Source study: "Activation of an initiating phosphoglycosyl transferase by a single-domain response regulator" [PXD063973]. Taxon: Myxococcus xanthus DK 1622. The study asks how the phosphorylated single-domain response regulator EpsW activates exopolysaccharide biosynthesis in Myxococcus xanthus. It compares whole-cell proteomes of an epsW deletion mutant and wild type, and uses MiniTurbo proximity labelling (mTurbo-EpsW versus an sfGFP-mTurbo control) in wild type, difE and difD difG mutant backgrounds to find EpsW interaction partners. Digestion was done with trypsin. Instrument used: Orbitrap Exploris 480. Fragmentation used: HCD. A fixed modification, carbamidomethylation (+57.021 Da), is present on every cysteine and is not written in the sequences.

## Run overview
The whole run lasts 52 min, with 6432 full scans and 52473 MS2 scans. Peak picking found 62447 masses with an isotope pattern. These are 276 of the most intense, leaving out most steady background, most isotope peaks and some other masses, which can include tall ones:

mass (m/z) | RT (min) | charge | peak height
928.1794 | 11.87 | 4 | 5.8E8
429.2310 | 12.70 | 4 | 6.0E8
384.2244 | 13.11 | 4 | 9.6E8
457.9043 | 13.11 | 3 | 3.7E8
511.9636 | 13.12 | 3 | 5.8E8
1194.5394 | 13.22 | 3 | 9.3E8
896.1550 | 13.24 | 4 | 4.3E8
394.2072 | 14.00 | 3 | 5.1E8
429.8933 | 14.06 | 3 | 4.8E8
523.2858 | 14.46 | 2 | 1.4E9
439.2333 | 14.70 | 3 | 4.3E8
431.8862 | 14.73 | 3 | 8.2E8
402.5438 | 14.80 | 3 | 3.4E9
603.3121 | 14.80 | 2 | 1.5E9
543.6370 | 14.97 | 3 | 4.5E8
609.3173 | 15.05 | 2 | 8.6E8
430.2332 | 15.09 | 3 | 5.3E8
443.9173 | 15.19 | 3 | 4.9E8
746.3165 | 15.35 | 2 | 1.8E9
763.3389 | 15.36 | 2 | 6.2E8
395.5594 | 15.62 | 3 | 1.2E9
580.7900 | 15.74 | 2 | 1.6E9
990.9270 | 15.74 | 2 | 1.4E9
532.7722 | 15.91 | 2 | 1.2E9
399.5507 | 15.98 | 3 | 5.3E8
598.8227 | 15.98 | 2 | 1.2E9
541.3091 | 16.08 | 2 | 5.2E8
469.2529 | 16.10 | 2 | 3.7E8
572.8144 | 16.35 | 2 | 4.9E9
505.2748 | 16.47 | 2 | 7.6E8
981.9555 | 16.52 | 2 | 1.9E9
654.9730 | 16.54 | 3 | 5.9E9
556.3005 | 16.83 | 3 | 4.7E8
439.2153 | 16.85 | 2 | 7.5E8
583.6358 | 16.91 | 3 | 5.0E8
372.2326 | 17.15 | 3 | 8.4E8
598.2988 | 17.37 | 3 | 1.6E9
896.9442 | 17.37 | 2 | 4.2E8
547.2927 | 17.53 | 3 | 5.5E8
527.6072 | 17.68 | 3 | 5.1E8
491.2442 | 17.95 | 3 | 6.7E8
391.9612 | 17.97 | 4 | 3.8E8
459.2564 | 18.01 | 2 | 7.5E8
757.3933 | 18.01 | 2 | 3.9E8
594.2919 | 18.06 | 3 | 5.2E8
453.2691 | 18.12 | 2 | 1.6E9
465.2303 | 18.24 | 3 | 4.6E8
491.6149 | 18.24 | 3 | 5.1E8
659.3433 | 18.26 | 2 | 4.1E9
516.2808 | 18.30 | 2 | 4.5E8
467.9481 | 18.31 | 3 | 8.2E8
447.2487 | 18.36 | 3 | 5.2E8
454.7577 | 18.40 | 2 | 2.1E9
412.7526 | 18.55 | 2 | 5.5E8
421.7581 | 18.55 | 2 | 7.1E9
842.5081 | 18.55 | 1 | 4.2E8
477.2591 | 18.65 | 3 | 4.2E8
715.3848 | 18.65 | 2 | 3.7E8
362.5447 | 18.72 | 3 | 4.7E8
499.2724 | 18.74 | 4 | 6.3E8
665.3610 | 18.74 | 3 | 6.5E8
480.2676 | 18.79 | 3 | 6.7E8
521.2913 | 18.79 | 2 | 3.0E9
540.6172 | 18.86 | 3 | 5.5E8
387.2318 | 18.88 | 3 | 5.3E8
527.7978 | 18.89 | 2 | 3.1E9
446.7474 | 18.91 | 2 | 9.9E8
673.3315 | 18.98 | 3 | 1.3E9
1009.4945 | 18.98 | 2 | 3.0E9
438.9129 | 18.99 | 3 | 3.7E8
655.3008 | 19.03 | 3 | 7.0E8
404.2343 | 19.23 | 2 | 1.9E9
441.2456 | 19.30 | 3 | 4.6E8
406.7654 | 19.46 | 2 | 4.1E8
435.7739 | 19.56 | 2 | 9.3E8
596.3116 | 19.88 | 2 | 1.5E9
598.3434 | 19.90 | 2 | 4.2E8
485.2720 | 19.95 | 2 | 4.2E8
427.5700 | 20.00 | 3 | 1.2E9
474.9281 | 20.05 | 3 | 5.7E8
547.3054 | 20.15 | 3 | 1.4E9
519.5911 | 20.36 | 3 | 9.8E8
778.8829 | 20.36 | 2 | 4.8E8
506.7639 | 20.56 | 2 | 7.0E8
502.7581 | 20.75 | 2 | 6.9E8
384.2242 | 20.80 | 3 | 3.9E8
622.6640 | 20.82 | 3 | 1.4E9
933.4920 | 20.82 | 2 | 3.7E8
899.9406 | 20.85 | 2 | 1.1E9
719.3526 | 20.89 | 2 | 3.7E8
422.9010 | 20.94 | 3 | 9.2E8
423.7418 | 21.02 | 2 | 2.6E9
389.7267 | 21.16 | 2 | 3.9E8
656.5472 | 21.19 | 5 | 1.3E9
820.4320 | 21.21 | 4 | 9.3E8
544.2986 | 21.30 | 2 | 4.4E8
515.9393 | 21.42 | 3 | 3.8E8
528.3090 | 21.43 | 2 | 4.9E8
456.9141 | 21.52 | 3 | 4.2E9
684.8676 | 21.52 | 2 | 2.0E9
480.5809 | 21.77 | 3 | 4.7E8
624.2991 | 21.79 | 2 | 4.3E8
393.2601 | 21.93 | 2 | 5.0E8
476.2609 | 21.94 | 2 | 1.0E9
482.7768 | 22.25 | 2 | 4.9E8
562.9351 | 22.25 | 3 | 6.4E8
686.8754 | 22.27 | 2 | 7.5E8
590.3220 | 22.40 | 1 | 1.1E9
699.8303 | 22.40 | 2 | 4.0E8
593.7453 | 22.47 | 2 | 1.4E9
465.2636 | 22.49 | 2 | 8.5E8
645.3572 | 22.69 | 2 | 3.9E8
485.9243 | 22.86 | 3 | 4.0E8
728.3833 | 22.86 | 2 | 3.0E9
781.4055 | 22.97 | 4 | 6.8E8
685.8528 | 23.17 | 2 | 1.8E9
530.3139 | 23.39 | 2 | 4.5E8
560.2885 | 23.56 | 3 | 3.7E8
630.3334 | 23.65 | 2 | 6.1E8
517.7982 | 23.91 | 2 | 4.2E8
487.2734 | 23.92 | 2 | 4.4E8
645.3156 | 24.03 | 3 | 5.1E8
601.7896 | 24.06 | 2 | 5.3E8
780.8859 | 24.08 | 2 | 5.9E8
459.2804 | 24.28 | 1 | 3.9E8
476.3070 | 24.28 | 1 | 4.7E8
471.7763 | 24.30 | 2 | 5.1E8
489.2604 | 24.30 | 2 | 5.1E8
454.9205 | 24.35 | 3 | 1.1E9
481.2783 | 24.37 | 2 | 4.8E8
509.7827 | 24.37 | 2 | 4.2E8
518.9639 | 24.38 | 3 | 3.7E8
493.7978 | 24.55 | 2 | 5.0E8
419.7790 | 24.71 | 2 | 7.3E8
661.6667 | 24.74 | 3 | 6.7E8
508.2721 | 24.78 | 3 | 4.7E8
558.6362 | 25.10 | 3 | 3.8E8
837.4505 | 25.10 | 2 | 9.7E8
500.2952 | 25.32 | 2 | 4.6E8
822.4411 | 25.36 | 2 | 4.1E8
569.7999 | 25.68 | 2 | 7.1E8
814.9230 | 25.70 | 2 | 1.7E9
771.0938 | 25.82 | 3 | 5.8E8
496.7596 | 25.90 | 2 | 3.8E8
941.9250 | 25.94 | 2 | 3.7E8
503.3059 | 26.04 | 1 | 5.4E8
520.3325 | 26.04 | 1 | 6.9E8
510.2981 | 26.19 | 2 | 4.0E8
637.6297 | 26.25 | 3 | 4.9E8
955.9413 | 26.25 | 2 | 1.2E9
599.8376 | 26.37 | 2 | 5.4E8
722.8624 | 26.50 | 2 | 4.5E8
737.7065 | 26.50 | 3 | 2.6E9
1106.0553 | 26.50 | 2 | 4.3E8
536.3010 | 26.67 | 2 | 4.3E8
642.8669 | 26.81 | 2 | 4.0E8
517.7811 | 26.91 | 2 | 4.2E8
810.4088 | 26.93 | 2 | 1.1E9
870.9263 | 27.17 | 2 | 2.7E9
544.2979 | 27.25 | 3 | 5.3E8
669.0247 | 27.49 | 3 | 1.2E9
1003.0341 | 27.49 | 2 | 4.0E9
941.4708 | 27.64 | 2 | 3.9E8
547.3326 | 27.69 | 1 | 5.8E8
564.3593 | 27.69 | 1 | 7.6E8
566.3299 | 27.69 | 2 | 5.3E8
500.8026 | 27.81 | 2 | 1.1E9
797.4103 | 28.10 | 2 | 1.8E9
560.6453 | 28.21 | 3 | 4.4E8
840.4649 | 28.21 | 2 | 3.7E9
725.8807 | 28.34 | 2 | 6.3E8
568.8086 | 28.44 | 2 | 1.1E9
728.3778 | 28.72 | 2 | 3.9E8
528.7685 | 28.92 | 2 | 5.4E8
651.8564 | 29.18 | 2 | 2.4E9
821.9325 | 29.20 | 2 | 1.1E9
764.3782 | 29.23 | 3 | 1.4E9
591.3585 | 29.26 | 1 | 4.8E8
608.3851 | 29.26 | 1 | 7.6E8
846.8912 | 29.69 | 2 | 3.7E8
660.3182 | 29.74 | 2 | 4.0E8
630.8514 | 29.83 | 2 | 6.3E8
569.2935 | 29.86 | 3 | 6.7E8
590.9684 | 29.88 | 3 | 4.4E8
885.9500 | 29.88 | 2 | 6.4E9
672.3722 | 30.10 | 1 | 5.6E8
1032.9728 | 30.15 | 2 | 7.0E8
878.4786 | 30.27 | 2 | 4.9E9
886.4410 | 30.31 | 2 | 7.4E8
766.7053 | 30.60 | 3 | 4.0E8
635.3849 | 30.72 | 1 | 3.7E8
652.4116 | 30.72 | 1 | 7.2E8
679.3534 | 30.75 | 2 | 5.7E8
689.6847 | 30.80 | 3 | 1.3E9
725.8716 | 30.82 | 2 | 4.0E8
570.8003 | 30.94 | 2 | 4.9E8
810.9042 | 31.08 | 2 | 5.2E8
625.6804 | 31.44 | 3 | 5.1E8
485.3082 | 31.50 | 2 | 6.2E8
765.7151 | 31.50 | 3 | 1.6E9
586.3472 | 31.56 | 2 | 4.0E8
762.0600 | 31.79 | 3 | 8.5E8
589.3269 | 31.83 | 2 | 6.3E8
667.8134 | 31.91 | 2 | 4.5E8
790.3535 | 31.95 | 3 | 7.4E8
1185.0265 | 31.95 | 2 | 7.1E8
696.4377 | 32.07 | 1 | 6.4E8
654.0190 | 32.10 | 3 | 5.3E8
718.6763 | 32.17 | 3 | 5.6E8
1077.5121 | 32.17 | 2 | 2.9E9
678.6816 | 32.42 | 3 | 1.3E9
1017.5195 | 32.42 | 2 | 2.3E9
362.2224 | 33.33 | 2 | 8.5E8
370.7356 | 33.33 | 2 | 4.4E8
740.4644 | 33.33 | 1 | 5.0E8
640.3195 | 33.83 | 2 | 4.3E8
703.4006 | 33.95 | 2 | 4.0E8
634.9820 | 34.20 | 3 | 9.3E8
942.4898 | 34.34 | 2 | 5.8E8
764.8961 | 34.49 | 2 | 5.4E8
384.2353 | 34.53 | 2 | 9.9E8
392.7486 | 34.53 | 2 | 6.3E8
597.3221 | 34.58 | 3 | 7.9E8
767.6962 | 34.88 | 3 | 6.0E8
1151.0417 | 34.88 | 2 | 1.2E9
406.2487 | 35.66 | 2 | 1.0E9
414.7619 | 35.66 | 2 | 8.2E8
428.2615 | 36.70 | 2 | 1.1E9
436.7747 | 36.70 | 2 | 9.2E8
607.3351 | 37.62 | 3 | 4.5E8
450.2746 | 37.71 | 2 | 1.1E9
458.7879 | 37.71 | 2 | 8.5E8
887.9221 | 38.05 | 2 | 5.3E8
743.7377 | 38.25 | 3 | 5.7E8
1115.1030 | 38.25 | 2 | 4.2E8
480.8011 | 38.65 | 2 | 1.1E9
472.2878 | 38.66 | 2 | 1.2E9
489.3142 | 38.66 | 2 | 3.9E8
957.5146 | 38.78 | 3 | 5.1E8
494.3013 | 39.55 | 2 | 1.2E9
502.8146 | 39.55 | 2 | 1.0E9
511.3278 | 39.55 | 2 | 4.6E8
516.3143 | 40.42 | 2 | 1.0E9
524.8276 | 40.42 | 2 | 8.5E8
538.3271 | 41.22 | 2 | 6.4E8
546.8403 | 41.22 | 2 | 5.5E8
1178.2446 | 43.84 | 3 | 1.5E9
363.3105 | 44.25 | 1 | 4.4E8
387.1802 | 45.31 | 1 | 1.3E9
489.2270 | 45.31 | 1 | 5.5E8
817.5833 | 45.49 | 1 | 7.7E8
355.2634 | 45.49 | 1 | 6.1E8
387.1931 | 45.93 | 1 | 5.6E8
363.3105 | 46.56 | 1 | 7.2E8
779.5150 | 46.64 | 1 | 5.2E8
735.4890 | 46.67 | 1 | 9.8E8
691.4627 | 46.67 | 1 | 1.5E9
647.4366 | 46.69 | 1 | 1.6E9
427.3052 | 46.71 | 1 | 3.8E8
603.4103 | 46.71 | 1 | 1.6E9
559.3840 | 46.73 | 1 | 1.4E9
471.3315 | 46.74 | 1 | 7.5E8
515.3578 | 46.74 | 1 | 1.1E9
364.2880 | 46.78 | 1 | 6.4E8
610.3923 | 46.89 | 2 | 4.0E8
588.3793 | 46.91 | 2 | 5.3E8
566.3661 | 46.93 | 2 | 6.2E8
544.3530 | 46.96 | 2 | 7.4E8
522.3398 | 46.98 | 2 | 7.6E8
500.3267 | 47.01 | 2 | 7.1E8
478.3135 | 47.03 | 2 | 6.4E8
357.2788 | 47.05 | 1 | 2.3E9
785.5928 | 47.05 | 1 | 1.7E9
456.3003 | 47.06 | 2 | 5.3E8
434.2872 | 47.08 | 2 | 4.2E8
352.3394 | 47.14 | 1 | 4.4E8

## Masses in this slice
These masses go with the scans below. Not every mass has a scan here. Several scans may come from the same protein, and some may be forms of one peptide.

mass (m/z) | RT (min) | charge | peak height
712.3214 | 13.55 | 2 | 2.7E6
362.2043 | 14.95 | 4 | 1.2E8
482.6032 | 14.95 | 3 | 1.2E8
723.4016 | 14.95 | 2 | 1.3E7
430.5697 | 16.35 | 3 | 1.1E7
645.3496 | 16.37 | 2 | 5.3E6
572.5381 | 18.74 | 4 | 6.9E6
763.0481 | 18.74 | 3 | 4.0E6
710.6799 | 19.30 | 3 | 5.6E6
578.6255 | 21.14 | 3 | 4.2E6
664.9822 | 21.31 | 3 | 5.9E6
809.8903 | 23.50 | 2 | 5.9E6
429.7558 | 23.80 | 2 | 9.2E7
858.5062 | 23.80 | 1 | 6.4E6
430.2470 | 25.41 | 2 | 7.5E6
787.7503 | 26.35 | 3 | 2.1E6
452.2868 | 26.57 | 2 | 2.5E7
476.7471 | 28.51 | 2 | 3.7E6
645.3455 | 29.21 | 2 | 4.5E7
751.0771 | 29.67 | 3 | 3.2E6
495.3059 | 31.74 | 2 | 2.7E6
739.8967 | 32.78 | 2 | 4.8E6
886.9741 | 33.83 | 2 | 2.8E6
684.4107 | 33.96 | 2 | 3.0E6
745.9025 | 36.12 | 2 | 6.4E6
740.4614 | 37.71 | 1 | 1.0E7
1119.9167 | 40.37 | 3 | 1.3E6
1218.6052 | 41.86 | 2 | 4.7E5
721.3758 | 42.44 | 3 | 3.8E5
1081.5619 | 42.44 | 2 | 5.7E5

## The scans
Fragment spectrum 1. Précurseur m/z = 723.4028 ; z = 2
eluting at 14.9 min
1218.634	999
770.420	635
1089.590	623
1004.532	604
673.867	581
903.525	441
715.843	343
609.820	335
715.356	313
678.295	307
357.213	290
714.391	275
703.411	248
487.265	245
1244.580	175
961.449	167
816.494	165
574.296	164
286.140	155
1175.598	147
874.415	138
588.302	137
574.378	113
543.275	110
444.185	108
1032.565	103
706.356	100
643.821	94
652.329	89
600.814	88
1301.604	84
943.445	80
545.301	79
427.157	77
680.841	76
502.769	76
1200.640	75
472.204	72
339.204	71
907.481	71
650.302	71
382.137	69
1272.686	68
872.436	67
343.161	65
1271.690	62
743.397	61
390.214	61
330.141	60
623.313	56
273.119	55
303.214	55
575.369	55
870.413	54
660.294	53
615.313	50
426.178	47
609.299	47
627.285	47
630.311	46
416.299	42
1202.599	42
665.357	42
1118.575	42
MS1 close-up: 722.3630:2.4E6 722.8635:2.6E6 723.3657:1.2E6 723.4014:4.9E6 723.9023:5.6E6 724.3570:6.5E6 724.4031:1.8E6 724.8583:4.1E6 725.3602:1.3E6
Proposed peptide: VKEGESIESALKR
ID confidence: 99%
Peaks accounted for: y2 (303.214); y3 (416.299); y6 (703.411); y7 (816.494); y8 (903.525); y9 (1032.565); y10 (1089.590); y10^2 (545.301); y11 (1218.634); y11^2 (609.820); y12^2 (673.867); b3 (357.213); b5 (543.275); b6 (630.311); b7 (743.397); b8 (872.436); b12 (1271.690); y11-H2O^2 (600.814); y12-NH3^2 (665.357); b3-H2O (339.204); prec-H2O^2 (714.391); b12 13C (1272.686)

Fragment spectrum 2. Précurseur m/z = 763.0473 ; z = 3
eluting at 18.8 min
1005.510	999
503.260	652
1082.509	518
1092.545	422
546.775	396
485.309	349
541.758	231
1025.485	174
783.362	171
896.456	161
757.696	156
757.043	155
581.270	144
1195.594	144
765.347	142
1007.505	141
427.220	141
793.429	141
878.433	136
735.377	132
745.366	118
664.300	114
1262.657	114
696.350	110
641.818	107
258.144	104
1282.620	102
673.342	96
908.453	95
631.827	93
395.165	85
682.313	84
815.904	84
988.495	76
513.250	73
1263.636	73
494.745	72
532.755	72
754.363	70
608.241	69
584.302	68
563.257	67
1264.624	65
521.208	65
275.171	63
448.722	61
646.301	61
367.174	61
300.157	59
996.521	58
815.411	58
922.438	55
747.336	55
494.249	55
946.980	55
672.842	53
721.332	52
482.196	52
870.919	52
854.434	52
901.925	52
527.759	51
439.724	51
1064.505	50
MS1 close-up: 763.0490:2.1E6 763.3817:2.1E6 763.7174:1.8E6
Proposed peptide: AEGHSVTTIEGLSPDGNHPLQK
ID confidence: 99%
Peaks accounted for: y2 (275.171); y4 (485.309); y7 (793.429); y8 (908.453); y9 (1005.510); y9^2 (503.260); y10 (1092.545); y10^2 (546.775); y12 (1262.657); y12^2 (631.827); y13^2 (696.350); y18^2 (946.980); b4 (395.165); b5 (482.196); b6 (581.270); b7 (682.313); b8 (783.362); b9 (896.456); b9^2 (448.722); b10 (1025.485); b10^2 (513.250); b11 (1082.509); b11^2 (541.758); b12 (1195.594); b13 (1282.620); b13^2 (641.818); b18^2 (901.925); y2-NH3 (258.144); y9-NH3 (988.495); y9-H2O^2 (494.249); y9-NH3^2 (494.745); b6-H2O (563.257); b7-H2O (664.300); b8-H2O (765.347); b9-H2O (878.433); b9-H2O^2 (439.724); b11-H2O (1064.505); b11-H2O^2 (532.755); b13-H2O (1264.624); a4 (367.174); prec-H2O^3 (757.043); int(IEG) (300.157); int(PDGNH) (521.208)

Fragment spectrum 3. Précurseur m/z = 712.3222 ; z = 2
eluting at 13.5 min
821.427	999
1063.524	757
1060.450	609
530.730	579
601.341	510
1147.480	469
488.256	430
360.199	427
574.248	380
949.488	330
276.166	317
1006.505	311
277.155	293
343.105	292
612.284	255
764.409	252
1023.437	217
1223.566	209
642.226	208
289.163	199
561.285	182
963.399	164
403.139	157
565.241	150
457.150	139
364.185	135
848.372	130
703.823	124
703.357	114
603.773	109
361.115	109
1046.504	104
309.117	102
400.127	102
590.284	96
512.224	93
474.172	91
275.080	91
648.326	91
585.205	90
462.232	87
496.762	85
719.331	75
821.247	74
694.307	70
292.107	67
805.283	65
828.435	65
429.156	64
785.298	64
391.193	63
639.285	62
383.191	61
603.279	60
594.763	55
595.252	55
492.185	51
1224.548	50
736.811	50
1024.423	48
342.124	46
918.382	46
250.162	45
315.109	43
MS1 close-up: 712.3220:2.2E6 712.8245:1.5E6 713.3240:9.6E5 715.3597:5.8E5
Proposed peptide: EACGGQGYLQANR
ID confidence: 99%
Peaks accounted for: y2 (289.163); y3 (360.199); y4 (488.256); y5 (601.341); y6 (764.409); y7 (821.427); y8 (949.488); y9 (1006.505); y10 (1063.524); y11 (1223.566); y11^2 (612.284); b3 (361.115); y10-NH3 (1046.504); y11-NH3^2 (603.773); y12-NH3^2 (639.285); b3-H2O (343.105); b4-H2O (400.127); b5-H2O (457.150); b6-H2O (585.205); b7-H2O (642.226); b8-H2O (805.283); b9-H2O (918.382); prec-NH3^2 (703.823); int(CGG) (275.080); int(YL) (277.155); int(CGGQ) (403.139); int(QGYL) (462.232)

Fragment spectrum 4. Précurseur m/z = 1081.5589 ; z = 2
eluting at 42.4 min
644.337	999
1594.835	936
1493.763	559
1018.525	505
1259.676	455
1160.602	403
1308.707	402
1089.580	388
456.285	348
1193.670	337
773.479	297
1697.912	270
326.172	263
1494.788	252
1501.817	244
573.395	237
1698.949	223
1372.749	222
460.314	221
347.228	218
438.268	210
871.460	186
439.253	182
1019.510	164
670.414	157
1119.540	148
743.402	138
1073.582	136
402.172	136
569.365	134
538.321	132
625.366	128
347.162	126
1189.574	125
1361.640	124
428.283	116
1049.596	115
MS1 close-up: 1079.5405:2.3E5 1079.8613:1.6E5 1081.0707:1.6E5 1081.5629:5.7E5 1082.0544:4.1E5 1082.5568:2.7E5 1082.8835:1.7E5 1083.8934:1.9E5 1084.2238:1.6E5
Proposed peptide: YDVSPVEIVAAFQVPLSN[Deamidated]GR
ID confidence: 90%
Peaks accounted for: y3 (347.162); y6 (644.337); y7 (743.402); y8 (871.460); y9 (1018.525); y10 (1089.580); y11 (1160.602); y12 (1259.676); y13 (1372.749); y14 (1501.817); y16 (1697.912); int(PVE) (326.172); int(QVPL) (438.268); int(PVEI) (439.253); int(PVEIV) (538.321)

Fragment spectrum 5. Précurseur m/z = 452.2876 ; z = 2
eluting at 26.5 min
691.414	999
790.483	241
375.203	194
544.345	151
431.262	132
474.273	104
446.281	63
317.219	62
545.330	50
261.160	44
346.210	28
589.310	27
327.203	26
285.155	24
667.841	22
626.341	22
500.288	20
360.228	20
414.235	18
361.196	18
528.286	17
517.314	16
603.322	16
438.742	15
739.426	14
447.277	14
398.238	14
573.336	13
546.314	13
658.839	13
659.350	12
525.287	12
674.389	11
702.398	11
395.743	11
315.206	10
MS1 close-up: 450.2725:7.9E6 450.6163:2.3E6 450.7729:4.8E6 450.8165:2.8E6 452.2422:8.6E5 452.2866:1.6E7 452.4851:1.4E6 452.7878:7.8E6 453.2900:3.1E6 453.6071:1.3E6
Proposed peptide: IVFLNVAK
ID confidence: 99%
Peaks accounted for: y3 (317.219); y4 (431.262); y5 (544.345); y6 (691.414); y6^2 (346.210); y7 (790.483); y7^2 (395.743); b3 (360.228); y4-NH3 (414.235); y6-NH3 (674.389); int(FL) (261.160); int(NVA) (285.155); int(LNV) (327.203); int(FLN) (375.203); int(LNVA) (398.238); int(VFLN) (474.273)

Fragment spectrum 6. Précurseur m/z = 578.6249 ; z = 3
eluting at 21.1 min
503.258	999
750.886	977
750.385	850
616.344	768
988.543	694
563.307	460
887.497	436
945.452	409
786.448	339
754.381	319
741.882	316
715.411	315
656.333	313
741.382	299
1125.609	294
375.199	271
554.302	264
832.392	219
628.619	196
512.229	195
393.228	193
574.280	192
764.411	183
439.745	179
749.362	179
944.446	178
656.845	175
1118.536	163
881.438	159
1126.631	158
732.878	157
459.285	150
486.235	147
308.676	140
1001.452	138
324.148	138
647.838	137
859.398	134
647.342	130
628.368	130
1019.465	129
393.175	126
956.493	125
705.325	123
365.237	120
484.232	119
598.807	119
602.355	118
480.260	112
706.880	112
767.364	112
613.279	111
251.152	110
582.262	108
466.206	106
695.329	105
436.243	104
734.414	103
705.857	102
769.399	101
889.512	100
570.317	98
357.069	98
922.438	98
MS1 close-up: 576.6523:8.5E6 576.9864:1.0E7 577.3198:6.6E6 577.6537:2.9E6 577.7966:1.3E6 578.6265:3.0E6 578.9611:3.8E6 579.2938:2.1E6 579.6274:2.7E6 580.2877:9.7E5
Proposed peptide: AYSTWHTTAVLQEAR
ID confidence: 99%
Peaks accounted for: y3 (375.199); y4 (503.258); y5 (616.344); y5^2 (308.676); y6 (715.411); y7 (786.448); y8 (887.497); y9 (988.543); y10 (1125.609); y10^2 (563.307); y12^2 (706.880); y13^2 (750.385); b9 (1019.465); b10 (1118.536); y4-NH3 (486.235); y10-H2O^2 (554.302); y11-H2O^2 (647.342); y11-NH3^2 (647.838); y13-H2O^2 (741.382); y13-NH3^2 (741.882); b9-H2O (1001.452); int(WH) (324.148); int(STWH) (512.229); y13^2 13C (750.886)

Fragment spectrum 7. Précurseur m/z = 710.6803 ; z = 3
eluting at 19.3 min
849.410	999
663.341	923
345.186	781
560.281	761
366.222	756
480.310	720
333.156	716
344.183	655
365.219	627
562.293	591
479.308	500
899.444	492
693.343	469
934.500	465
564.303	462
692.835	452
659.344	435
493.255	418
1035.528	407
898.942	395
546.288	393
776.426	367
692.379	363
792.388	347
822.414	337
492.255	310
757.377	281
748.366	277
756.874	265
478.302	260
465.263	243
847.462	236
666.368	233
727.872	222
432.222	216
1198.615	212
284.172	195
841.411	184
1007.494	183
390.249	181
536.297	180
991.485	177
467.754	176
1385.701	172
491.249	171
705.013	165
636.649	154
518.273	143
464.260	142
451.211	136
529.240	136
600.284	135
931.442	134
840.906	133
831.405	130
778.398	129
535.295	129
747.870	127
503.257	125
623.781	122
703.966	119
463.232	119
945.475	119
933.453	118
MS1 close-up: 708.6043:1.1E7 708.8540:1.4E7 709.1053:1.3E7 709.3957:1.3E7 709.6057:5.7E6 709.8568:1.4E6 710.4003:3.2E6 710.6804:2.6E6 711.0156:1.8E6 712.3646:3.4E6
Proposed peptide: FGQVNAQGEYTSAITGDSKR with an M+1 precursor
ID confidence: 99%
Peaks accounted for: y3 (390.249); y5 (562.293); y6 (663.341); y7 (776.426); y8 (847.462); y9 (934.500); y9^2 (467.754); y10 (1035.528); y10^2 (518.273); y11 (1198.615); y13^2 (692.835); y14^2 (756.874); y15^2 (792.388); y16^2 (849.410); y17^2 (898.942); y19^2 (991.485); b3 (333.156); b4 (432.222); b9 (931.442); y14-H2O^2 (747.870); y14-NH3^2 (748.366); y16-NH3^2 (840.906); b5-NH3 (529.240); b6-NH3 (600.284); y13^2 13C (693.343); y14^2 13C (757.377); y16-NH3^2 13C (841.411); y17^2 13C (899.444)

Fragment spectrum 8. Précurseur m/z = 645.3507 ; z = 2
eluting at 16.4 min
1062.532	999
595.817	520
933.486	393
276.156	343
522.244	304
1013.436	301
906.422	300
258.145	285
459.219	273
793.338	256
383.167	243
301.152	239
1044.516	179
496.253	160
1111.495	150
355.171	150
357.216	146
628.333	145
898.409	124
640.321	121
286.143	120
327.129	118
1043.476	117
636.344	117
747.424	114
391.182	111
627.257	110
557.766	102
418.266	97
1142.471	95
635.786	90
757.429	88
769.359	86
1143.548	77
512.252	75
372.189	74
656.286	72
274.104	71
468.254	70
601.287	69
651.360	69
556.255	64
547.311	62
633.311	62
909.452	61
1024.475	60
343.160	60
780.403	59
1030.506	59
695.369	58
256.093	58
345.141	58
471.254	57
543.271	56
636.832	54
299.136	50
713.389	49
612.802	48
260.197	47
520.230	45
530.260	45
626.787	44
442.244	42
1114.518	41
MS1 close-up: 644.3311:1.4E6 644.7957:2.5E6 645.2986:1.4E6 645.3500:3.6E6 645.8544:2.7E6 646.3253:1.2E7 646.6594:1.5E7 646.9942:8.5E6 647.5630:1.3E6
Against scan 1, the neutral mass is about 156.10 Da lighter. Recurring here: scan 1's b3. Shifted by that mass: that scan's y3 to 260.197 (y2 here), y6 to 547.311 (y5 here), y8 to 747.424 (y7 here), y10 to 933.486 (y9 here), y11 to 1062.532 (y10 here).
Proposed peptide: VKEGESIESALK
ID confidence: 99%
Peaks accounted for: y2 (260.197); y4 (418.266); y5 (547.311); y7 (747.424); y9 (933.486); y10 (1062.532); y11^2 (595.817); b3 (357.216); b10 (1030.506); y10-H2O (1044.516); prec-H2O^2 (636.344); prec-NH3^2 (636.832); int(GES-H2O) (256.093); int(GES) (274.104)
Likely interfering peptide: ELKDAGVLSDEEYNAKR [z=3] - y5 (651.360); y6 (780.403); y8 (1024.475); y9 (1111.495)

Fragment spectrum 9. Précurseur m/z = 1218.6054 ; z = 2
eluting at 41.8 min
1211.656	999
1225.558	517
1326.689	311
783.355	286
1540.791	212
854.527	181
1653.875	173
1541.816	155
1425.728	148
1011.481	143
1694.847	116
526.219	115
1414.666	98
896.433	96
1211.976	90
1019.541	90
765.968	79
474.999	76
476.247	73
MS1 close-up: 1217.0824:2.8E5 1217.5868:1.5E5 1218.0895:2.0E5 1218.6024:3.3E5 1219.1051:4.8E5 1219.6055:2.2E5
Proposed peptide: IN[Ammonia-loss]GEEKELDVDPEMPLLWAVR
ID confidence: 35%
Peaks accounted for: y7 (854.527); y10 (1211.656); y11 (1326.689); y13 (1540.791); y14 (1653.875); b5 (526.219); b7 (783.355); b8 (896.433); b9 (1011.481); b11 (1225.558)

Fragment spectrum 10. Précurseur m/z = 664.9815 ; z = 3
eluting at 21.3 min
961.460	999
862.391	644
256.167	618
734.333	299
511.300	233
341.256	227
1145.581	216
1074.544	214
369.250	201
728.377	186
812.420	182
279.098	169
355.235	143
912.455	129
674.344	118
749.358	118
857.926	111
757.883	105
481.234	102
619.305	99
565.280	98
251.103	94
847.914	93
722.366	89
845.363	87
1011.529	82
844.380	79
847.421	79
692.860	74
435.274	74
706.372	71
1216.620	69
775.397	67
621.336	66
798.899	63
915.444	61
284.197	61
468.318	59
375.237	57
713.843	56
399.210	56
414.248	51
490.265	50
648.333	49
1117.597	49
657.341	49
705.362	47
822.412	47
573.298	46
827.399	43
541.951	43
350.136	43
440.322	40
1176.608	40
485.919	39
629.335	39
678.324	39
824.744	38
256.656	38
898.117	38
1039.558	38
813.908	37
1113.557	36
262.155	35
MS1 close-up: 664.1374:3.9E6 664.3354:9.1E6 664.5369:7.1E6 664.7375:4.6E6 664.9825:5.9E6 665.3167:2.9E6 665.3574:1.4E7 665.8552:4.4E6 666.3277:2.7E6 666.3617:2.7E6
Proposed peptide: YDAEAGEFVVHTPTETAR
ID confidence: 99%
Peaks accounted for: y6 (674.344); y7 (775.397); y8 (912.455); y9 (1011.529); y11^2 (629.335); y13^2 (722.366); y14^2 (757.883); y15^2 (822.412); y16^2 (857.926); y17^2 (915.444); b2 (279.098); b3 (350.136); a2 (251.103)
Likely interfering peptide: LAAIVQDEDLSR [z=2] - b3 (256.167); b4 (369.250); y3 (375.237); b5 (468.318); y4 (490.265); y5 (619.305); y6 (734.333); y7 (862.391); y8 (961.460); y9 (1074.544); y10 (1145.581); y11 (1216.620)

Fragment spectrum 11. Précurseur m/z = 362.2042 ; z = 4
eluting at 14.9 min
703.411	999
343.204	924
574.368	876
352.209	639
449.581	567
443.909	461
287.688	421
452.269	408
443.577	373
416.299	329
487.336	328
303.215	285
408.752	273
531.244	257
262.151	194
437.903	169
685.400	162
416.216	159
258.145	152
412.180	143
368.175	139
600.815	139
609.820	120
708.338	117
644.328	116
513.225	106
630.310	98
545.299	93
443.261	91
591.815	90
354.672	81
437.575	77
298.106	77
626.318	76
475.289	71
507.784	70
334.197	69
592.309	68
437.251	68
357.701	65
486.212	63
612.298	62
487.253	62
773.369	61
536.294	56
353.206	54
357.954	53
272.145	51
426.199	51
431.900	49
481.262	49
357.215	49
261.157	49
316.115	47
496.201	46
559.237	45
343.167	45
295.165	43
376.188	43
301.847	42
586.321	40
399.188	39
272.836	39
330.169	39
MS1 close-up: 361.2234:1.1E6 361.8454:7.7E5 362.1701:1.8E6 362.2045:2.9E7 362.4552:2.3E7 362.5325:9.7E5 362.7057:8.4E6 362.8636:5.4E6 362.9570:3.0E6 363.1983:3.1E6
Same neutral mass as scan 1, at another charge and at about the same time. The peaks in common include that scan's b3, b6, y2, y3, y6, y10^2 and y11^2.
Proposed peptide: VKEGESIESALKR
ID confidence: 99%
Peaks accounted for: y2 (303.215); y3 (416.299); y4 (487.336); y5 (574.368); y5^2 (287.688); y6 (703.411); y6^2 (352.209); y7^2 (408.752); y7^3 (272.836); y8^2 (452.269); y8^3 (301.847); y10^2 (545.299); y11^2 (609.820); y12^3 (449.581); b3 (357.215); b5^2 (272.145); b6 (630.310); y6-H2O (685.400); y6-H2O^2 (343.204); y8-H2O^2 (443.261); y9-H2O^2 (507.784); y10-H2O^2 (536.294); y11-H2O^2 (600.815); b6-H2O (612.298); prec-H2O^4 (357.701); int(KE) (258.145); int(EGE-H2O) (298.106); int(EGE) (316.115); int(ESI) (330.169); prec-H2O^4 13C (357.954)

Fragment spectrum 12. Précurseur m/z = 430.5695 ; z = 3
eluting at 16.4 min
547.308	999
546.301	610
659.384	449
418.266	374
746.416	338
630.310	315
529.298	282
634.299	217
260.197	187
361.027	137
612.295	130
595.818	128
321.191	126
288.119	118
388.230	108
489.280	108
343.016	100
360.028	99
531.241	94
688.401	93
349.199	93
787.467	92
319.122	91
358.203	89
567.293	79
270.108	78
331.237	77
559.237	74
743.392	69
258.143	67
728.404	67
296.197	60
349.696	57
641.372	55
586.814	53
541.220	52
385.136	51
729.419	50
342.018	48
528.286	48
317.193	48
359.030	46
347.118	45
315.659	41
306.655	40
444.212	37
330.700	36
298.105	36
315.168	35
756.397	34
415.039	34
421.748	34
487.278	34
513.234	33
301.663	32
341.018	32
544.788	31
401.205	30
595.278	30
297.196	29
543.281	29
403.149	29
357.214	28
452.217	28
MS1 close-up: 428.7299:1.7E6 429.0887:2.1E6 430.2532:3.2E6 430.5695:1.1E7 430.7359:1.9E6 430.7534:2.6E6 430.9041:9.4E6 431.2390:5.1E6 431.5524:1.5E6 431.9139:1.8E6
Same neutral mass as scan 8, at another charge and at about the same time. Recurring here: scan 8's b3, y2, y4, y5 and y11^2.
Proposed peptide: VKEGESIESALK
ID confidence: 99%
Peaks accounted for: y2 (260.197); y3 (331.237); y4 (418.266); y5 (547.308); y6^2 (330.700); y11^2 (595.818); b3 (357.214); b5 (543.281); b6 (630.310); b6^2 (315.659); b7 (743.392); y5-H2O (529.298); y7-H2O (729.419); y11-H2O^2 (586.814); b6-H2O (612.295); b6-H2O^2 (306.655); int(ESA-H2O) (270.108); int(ESA) (288.119); int(KEG) (315.168); int(IESA) (401.205); int(EGES) (403.149); int(KEGE) (444.212)

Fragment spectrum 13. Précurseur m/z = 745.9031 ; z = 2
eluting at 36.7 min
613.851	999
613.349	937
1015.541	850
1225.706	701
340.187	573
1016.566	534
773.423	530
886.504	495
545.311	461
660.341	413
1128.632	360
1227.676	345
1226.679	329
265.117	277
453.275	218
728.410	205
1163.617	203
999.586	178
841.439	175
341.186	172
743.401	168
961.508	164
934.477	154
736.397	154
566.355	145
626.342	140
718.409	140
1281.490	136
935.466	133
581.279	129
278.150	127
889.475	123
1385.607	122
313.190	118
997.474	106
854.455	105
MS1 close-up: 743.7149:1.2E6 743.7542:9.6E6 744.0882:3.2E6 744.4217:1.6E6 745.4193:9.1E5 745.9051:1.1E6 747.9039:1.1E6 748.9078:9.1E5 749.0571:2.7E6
Proposed peptide: FLPRMQILEVASS
ID confidence: 80%
Peaks accounted for: y7 (718.409); b6 (773.423); b7 (886.504); b8 (999.586); b9 (1128.632); b10 (1227.676)

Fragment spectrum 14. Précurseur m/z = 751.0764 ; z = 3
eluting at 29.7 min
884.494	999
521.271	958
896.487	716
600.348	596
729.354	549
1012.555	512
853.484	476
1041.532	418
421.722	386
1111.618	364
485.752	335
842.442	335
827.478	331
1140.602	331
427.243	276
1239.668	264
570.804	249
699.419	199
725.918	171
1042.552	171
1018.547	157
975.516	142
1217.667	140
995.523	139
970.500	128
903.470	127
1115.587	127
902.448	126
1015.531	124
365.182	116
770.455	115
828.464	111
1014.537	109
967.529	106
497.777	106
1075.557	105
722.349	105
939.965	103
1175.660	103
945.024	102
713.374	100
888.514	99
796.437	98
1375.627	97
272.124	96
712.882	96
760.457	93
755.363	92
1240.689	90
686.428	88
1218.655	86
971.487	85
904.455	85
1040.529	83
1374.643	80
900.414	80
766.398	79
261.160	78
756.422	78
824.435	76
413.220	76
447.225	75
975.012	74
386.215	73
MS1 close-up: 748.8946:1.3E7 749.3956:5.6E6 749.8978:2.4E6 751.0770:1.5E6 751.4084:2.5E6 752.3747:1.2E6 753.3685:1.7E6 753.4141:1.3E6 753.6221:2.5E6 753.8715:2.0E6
Proposed peptide: RADTDAVIQAVVQGGAVPAAVSR
ID confidence: 99%
Peaks accounted for: y6 (600.348); y7 (699.419); y8 (770.455); y9 (827.478); y10 (884.494); y11 (1012.555); y12 (1111.618); b7 (729.354); b7^2 (365.182); b8 (842.442); b8^2 (421.722); b9 (970.500); b9^2 (485.752); b10 (1041.532); b10^2 (521.271); b11 (1140.602); b11^2 (570.804); b12 (1239.668); b14^2 (712.882); y11-H2O^2 (497.777); b8-H2O (824.435)
Likely interfering peptide: FLGEKPIEIRPVAPEDPFNPEAQAPIK [z=4] - b2 (261.160); b4 (447.225); y7 (756.422); y8 (853.484); y9 (967.529)

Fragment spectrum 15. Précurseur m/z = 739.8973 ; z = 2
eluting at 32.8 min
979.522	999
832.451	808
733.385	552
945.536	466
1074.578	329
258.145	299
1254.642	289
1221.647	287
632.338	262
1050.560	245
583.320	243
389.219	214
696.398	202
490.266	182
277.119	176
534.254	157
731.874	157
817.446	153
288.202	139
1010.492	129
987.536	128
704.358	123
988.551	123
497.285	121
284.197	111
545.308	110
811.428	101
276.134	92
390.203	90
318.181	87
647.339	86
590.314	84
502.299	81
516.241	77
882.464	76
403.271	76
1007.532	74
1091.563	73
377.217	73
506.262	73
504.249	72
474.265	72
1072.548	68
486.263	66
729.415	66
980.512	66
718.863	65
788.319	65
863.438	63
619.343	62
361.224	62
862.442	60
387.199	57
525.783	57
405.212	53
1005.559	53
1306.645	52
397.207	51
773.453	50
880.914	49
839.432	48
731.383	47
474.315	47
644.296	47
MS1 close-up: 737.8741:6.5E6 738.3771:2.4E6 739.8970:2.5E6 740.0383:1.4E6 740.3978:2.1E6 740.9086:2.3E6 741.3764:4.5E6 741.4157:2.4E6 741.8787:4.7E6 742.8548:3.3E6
Proposed peptide: TGVFEIVTSAGELR
ID confidence: 99%
Peaks accounted for: y2 (288.202); y4 (474.265); y5 (545.308); y6 (632.338); y7 (733.385); y8 (832.451); y9 (945.536); y10 (1074.578); y11 (1221.647); b3 (258.145); b4 (405.212); b5 (534.254); b6 (647.339); b4-H2O (387.199); b5-H2O (516.241); a4 (377.217); a5 (506.262); a6 (619.343); prec-NH3^2 (731.383); int(FEI) (390.203)

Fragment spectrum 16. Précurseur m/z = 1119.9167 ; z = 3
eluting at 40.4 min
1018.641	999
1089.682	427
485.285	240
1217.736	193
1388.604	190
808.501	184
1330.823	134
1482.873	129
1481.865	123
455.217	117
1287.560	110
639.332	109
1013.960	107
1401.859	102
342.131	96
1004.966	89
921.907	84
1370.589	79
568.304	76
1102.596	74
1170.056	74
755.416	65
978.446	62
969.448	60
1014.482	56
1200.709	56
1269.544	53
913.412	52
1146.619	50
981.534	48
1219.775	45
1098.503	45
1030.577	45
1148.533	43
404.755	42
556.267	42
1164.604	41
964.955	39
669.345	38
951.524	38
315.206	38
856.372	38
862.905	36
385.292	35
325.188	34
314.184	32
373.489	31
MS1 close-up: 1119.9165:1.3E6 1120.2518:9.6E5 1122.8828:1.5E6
Proposed peptide: VCSHCAQETTLTPDELLALQAPLPLLPGGVR with an M+1 precursor
ID confidence: 90%
Peaks accounted for: y5 (485.285); y8 (808.501); y8^2 (404.755); y10 (1018.641); y11 (1089.682); y12 (1217.736); y13 (1330.823); y14 (1401.859); b11 (1287.560); b12 (1388.604); b16^2 (921.907); b17^2 (978.446); b18^2 (1013.960); b21^2 (1170.056); y3-NH3 (314.184); y12-NH3 (1200.709); b11-H2O (1269.544); b12-H2O (1370.589); b17-H2O^2 (969.448); b18-H2O^2 (1004.966); int(LPGG) (325.188); int(PDE) (342.131); int(PDEL) (455.217); int(PDELLA) (639.332)

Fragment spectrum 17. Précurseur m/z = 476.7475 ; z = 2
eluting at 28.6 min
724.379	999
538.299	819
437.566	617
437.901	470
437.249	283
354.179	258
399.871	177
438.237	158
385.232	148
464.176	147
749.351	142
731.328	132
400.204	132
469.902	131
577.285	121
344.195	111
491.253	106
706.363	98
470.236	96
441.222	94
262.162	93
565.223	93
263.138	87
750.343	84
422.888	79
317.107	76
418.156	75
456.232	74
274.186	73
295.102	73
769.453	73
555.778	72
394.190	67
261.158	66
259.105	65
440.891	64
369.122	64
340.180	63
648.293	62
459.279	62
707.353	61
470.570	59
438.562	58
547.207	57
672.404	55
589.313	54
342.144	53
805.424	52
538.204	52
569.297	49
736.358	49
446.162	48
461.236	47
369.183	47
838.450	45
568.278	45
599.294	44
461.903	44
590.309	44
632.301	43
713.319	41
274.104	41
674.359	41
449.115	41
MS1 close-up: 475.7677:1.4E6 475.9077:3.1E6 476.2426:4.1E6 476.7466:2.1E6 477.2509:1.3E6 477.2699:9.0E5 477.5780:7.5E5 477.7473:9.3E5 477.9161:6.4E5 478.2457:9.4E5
Proposed peptide: DLWTYVR
ID confidence: 95%
Peaks accounted for: y2 (274.186); y3 (437.249); y4 (538.299); y5 (724.379); y5-H2O (706.363); y5-NH3 (707.353); y5-NH3^2 (354.179)

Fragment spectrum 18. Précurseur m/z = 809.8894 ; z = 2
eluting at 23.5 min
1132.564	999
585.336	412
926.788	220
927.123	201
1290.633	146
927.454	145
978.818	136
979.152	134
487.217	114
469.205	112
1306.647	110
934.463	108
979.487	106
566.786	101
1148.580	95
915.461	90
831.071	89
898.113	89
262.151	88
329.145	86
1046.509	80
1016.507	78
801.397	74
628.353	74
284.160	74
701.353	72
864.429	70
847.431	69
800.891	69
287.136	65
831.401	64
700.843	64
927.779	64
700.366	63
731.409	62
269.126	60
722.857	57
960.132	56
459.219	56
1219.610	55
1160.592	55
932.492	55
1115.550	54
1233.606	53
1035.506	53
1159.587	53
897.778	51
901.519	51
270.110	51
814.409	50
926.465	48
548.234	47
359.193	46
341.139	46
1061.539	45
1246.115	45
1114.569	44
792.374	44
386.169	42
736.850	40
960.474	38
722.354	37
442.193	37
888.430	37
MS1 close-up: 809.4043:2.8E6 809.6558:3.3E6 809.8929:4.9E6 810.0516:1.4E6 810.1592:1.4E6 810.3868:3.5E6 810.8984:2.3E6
Proposed peptide: AEQGTPTSFDPEALR
ID confidence: 99%
Peaks accounted for: y5 (585.336); y6 (700.366); y7 (847.431); y8 (934.463); y9 (1035.506); y10 (1132.564); y10^2 (566.786); y11 (1233.606); y12 (1290.633); b3 (329.145); b4 (386.169); b5 (487.217); y8-NH3^2 (459.219); y10-NH3 (1115.550); y13-H2O^2 (700.843); b5-H2O (469.205); prec-H2O^2 (800.891); int(QGT-H2O) (269.126); int(QGT) (287.136); int(PTSFD) (548.234); prec-H2O^2 13C (801.397)

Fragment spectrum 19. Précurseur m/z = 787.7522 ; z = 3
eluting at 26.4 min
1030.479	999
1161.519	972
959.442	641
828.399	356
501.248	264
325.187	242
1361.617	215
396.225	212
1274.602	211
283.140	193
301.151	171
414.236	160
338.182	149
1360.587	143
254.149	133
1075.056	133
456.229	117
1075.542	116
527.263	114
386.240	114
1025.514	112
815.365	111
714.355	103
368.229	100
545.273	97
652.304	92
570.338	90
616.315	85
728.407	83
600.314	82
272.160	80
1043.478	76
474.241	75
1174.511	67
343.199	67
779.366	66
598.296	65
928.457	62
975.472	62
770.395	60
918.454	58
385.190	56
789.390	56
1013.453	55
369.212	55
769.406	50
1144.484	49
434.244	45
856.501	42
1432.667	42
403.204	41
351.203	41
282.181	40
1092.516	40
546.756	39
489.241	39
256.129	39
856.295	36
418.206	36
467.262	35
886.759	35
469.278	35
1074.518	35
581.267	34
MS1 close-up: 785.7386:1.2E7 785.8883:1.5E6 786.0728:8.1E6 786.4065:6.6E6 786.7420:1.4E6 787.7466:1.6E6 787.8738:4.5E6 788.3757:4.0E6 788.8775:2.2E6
Proposed peptide: IVVTIDSPHLDTQDVSAPAAVGR
ID confidence: 90%
Peaks accounted for: y6 (570.338); y9^2 (414.236); y18^2 (918.454); y20^2 (1025.514); y21^2 (1075.056); b7 (728.407); y11-NH3^2 (527.263)
Likely interfering peptide: AAASLMAMNNVYYR [z=2] - b4 (301.151); y2 (338.182); y3 (501.248); b6 (545.273); y4 (600.314); b7 (616.315); y5 (714.355); y6 (828.399); y7 (959.442); y8 (1030.479); y9 (1161.519); y10 (1274.602); y12 (1432.667)

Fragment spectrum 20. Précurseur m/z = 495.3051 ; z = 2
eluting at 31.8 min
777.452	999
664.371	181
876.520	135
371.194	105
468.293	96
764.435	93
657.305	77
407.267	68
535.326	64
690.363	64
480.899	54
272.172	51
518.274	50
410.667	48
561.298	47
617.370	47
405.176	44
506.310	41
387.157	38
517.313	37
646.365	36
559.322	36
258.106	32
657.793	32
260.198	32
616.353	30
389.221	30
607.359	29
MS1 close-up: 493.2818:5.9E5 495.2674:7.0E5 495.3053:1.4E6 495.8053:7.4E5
Proposed peptide: LVLEQFLK
ID confidence: 99%
Peaks accounted for: y2 (260.198); y3 (407.267); y4 (535.326); y5 (664.371); y6 (777.452); y7 (876.520); y4-H2O (517.313); int(LEQ) (371.194); int(QFL) (389.221); int(EQF) (405.176)

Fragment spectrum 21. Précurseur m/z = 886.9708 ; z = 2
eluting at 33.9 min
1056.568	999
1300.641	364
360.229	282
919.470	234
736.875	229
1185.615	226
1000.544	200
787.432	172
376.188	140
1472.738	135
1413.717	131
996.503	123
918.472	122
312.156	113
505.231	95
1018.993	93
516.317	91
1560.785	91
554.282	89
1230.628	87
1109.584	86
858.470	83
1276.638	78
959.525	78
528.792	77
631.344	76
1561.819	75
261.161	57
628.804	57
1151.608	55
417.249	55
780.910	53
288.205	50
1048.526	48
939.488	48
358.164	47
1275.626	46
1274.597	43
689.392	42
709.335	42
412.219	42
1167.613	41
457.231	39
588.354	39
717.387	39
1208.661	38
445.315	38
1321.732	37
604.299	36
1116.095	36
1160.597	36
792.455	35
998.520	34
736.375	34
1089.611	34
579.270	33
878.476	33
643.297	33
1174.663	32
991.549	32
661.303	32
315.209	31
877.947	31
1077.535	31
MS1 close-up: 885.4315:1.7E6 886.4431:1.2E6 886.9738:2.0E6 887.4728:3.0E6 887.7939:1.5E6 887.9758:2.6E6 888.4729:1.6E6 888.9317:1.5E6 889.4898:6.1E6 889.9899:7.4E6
Proposed peptide: LVFLDEPTAGVDVELR
ID confidence: 99%
Peaks accounted for: y2 (288.205); y3 (417.249); y4 (516.317); y5 (631.344); y7 (787.432); y8 (858.470); y9 (959.525); y10 (1056.568); y10^2 (528.792); y11 (1185.615); y12 (1300.641); y13 (1413.717); y14 (1560.785); y14^2 (780.910); b3 (360.229); b6 (717.387); y11-H2O (1167.613); a6 (689.392); prec-NH3^2 (878.476); int(FL) (261.161); int(LDE) (358.164); int(FLD) (376.188); int(DVEL) (457.231); int(FLDE) (505.231)
Likely interfering peptide: SLGTAACPPYHLAIVIGGTSAEYALK [z=3] - b7 (661.303); y9 (939.488); y10 (996.503); y11 (1109.584); y12 (1208.661)

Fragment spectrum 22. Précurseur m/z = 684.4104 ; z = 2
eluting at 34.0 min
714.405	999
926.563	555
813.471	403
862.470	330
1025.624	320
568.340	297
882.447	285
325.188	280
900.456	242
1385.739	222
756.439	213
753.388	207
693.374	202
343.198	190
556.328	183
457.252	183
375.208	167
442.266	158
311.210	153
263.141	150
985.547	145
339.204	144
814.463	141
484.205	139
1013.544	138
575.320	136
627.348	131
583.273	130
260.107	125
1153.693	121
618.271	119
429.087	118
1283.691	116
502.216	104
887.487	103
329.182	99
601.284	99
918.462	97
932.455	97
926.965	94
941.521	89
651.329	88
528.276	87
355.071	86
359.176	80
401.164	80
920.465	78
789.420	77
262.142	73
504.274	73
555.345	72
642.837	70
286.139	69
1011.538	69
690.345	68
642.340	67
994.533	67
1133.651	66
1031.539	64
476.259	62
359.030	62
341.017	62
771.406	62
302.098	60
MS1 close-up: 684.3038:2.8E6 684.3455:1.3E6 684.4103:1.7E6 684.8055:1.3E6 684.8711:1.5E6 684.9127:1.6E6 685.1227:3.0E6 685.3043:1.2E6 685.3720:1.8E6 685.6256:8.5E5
Proposed peptide: LTQVLVPLLEDK
ID confidence: 99%
Peaks accounted for: y2 (262.142); y4 (504.274); y6 (714.405); y7 (813.471); y8 (926.563); y9 (1025.624); y10 (1153.693); b3 (343.198); b4 (442.266); b5 (555.345); y10-H2O^2 (568.340); b3-H2O (325.188); int(TQV) (329.182)

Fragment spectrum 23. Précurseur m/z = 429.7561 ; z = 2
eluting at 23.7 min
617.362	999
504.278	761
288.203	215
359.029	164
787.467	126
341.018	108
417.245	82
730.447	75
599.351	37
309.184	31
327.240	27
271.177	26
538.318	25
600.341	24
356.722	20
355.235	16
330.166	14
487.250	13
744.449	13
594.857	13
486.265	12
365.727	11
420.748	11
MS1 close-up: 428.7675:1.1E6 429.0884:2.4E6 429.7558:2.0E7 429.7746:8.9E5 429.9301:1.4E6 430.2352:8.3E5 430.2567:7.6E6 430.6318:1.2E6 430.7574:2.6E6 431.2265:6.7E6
Proposed peptide: AGILSEIR
ID confidence: 99%
Peaks accounted for: y2 (288.203); y3 (417.245); y4 (504.278); y5 (617.362); y5^2 (309.184); y6 (730.447); y6^2 (365.727); y7 (787.467); b4 (355.235); y2-NH3 (271.177); y4-H2O (486.265); y4-NH3 (487.250); y5-H2O (599.351); y5-NH3 (600.341); y6-H2O^2 (356.722); a4 (327.240); prec-H2O^2 (420.748); int(LSE) (330.166)

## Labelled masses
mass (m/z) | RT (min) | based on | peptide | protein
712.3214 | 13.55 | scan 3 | EACGGQGYLQANR | acyl-CoA oxidase (Q1CYG7)
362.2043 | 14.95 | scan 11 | VKEGESIESALKR | rpsU
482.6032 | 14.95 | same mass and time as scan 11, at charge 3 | VKEGESIESALKR | rpsU
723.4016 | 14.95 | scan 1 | VKEGESIESALKR | rpsU
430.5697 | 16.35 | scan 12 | VKEGESIESALK | rpsU
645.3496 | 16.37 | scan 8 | VKEGESIESALK | rpsU
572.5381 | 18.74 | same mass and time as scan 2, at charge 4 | AEGHSVTTIEGLSPDGNHPLQK | iorA
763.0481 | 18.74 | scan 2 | AEGHSVTTIEGLSPDGNHPLQK | iorA
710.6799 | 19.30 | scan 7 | FGQVNAQGEYTSAITGDSKR with an M+1 precursor | acyl-CoA oxidase (Q1CYG7)
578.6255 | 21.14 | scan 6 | AYSTWHTTAVLQEAR | acyl-CoA oxidase (Q1CYG7)
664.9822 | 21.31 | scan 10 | YDAEAGEFVVHTPTETAR | acyl-CoA oxidase (Q1CYG7)
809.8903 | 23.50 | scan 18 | AEQGTPTSFDPEALR | acyl-CoA oxidase (Q1CYG7)
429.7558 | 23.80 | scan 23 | AGILSEIR | rpsU
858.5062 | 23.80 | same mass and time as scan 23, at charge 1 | AGILSEIR | rpsU
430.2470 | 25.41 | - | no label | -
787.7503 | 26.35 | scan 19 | IVVTIDSPHLDTQDVSAPAAVGR | Polyketide synthase (Q1D5G1)
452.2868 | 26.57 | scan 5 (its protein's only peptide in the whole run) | IVFLNVAK | Uncharacterized protein (A0AAE6KSP7) (rests on one peptide)
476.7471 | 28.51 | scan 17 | DLWTYVR | ABC transporter, ATP-binding protein (Q1DEV0)
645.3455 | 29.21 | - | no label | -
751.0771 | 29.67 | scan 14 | RADTDAVIQAVVQGGAVPAAVSR | PBS lyase HEAT repeat-like domain protein (Q1D1X8)
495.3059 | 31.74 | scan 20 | LVLEQFLK | acyl-CoA oxidase (Q1CYG7)
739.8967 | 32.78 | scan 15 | TGVFEIVTSAGELR | Type II/IV secretion system protein (Q1D8Z6)
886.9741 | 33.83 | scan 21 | LVFLDEPTAGVDVELR | ABC transporter, ATP-binding protein (Q1DEV0)
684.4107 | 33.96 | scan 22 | LTQVLVPLLEDK | PBS lyase HEAT repeat-like domain protein (Q1D1X8)
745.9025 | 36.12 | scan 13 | FLPRMQILEVASS (uncertain) | Polyketide synthase (Q1D5G1), if the peptide is right
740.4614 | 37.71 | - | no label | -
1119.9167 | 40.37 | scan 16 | VCSHCAQETTLTPDELLALQAPLPLLPGGVR with an M+1 precursor | Type II/IV secretion system protein (Q1D8Z6)
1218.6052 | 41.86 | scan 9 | IN[Ammonia-loss]GEEKELDVDPEMPLLWAVR (only a guess) | iorA, if the peptide is right
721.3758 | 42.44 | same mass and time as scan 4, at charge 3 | YDVSPVEIVAAFQVPLSN[Deamidated]GR | Type II/IV secretion system protein (Q1D8Z6)
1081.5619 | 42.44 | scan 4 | YDVSPVEIVAAFQVPLSN[Deamidated]GR | Type II/IV secretion system protein (Q1D8Z6)

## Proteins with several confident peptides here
- Scans 1, 8, 11, 12 and 23: 3 peptides of Small ribosomal subunit protein bS21 (rpsU, Q1D1W9). These scans cover residues 6-18 and 26-33 of its 64 residues.
- Scans 3, 6, 7, 10, 18 and 20: 6 peptides of acyl-CoA oxidase (MXAN_6432, Q1CYG7). These scans cover residues 35-49, 191-208, 290-309, 410-437 and 566-573 of its 660 residues.
- Scans 4, 15 and 16: 3 peptides of Type II/IV secretion system protein (MXAN_2658, Q1D8Z6). These scans cover residues 70-89, 505-535 and 554-567 of its 615 residues.
- Scans 14 and 22: 2 peptides of PBS lyase HEAT repeat-like domain protein (MXAN_5192, Q1D1X8). These scans cover residues 57-79 and 151-162 of its 351 residues.
- Scans 17 and 21: 2 peptides of ABC transporter, ATP-binding protein (MXAN_0554, Q1DEV0). These scans cover residues 155-170 and 172-178 of its 310 residues.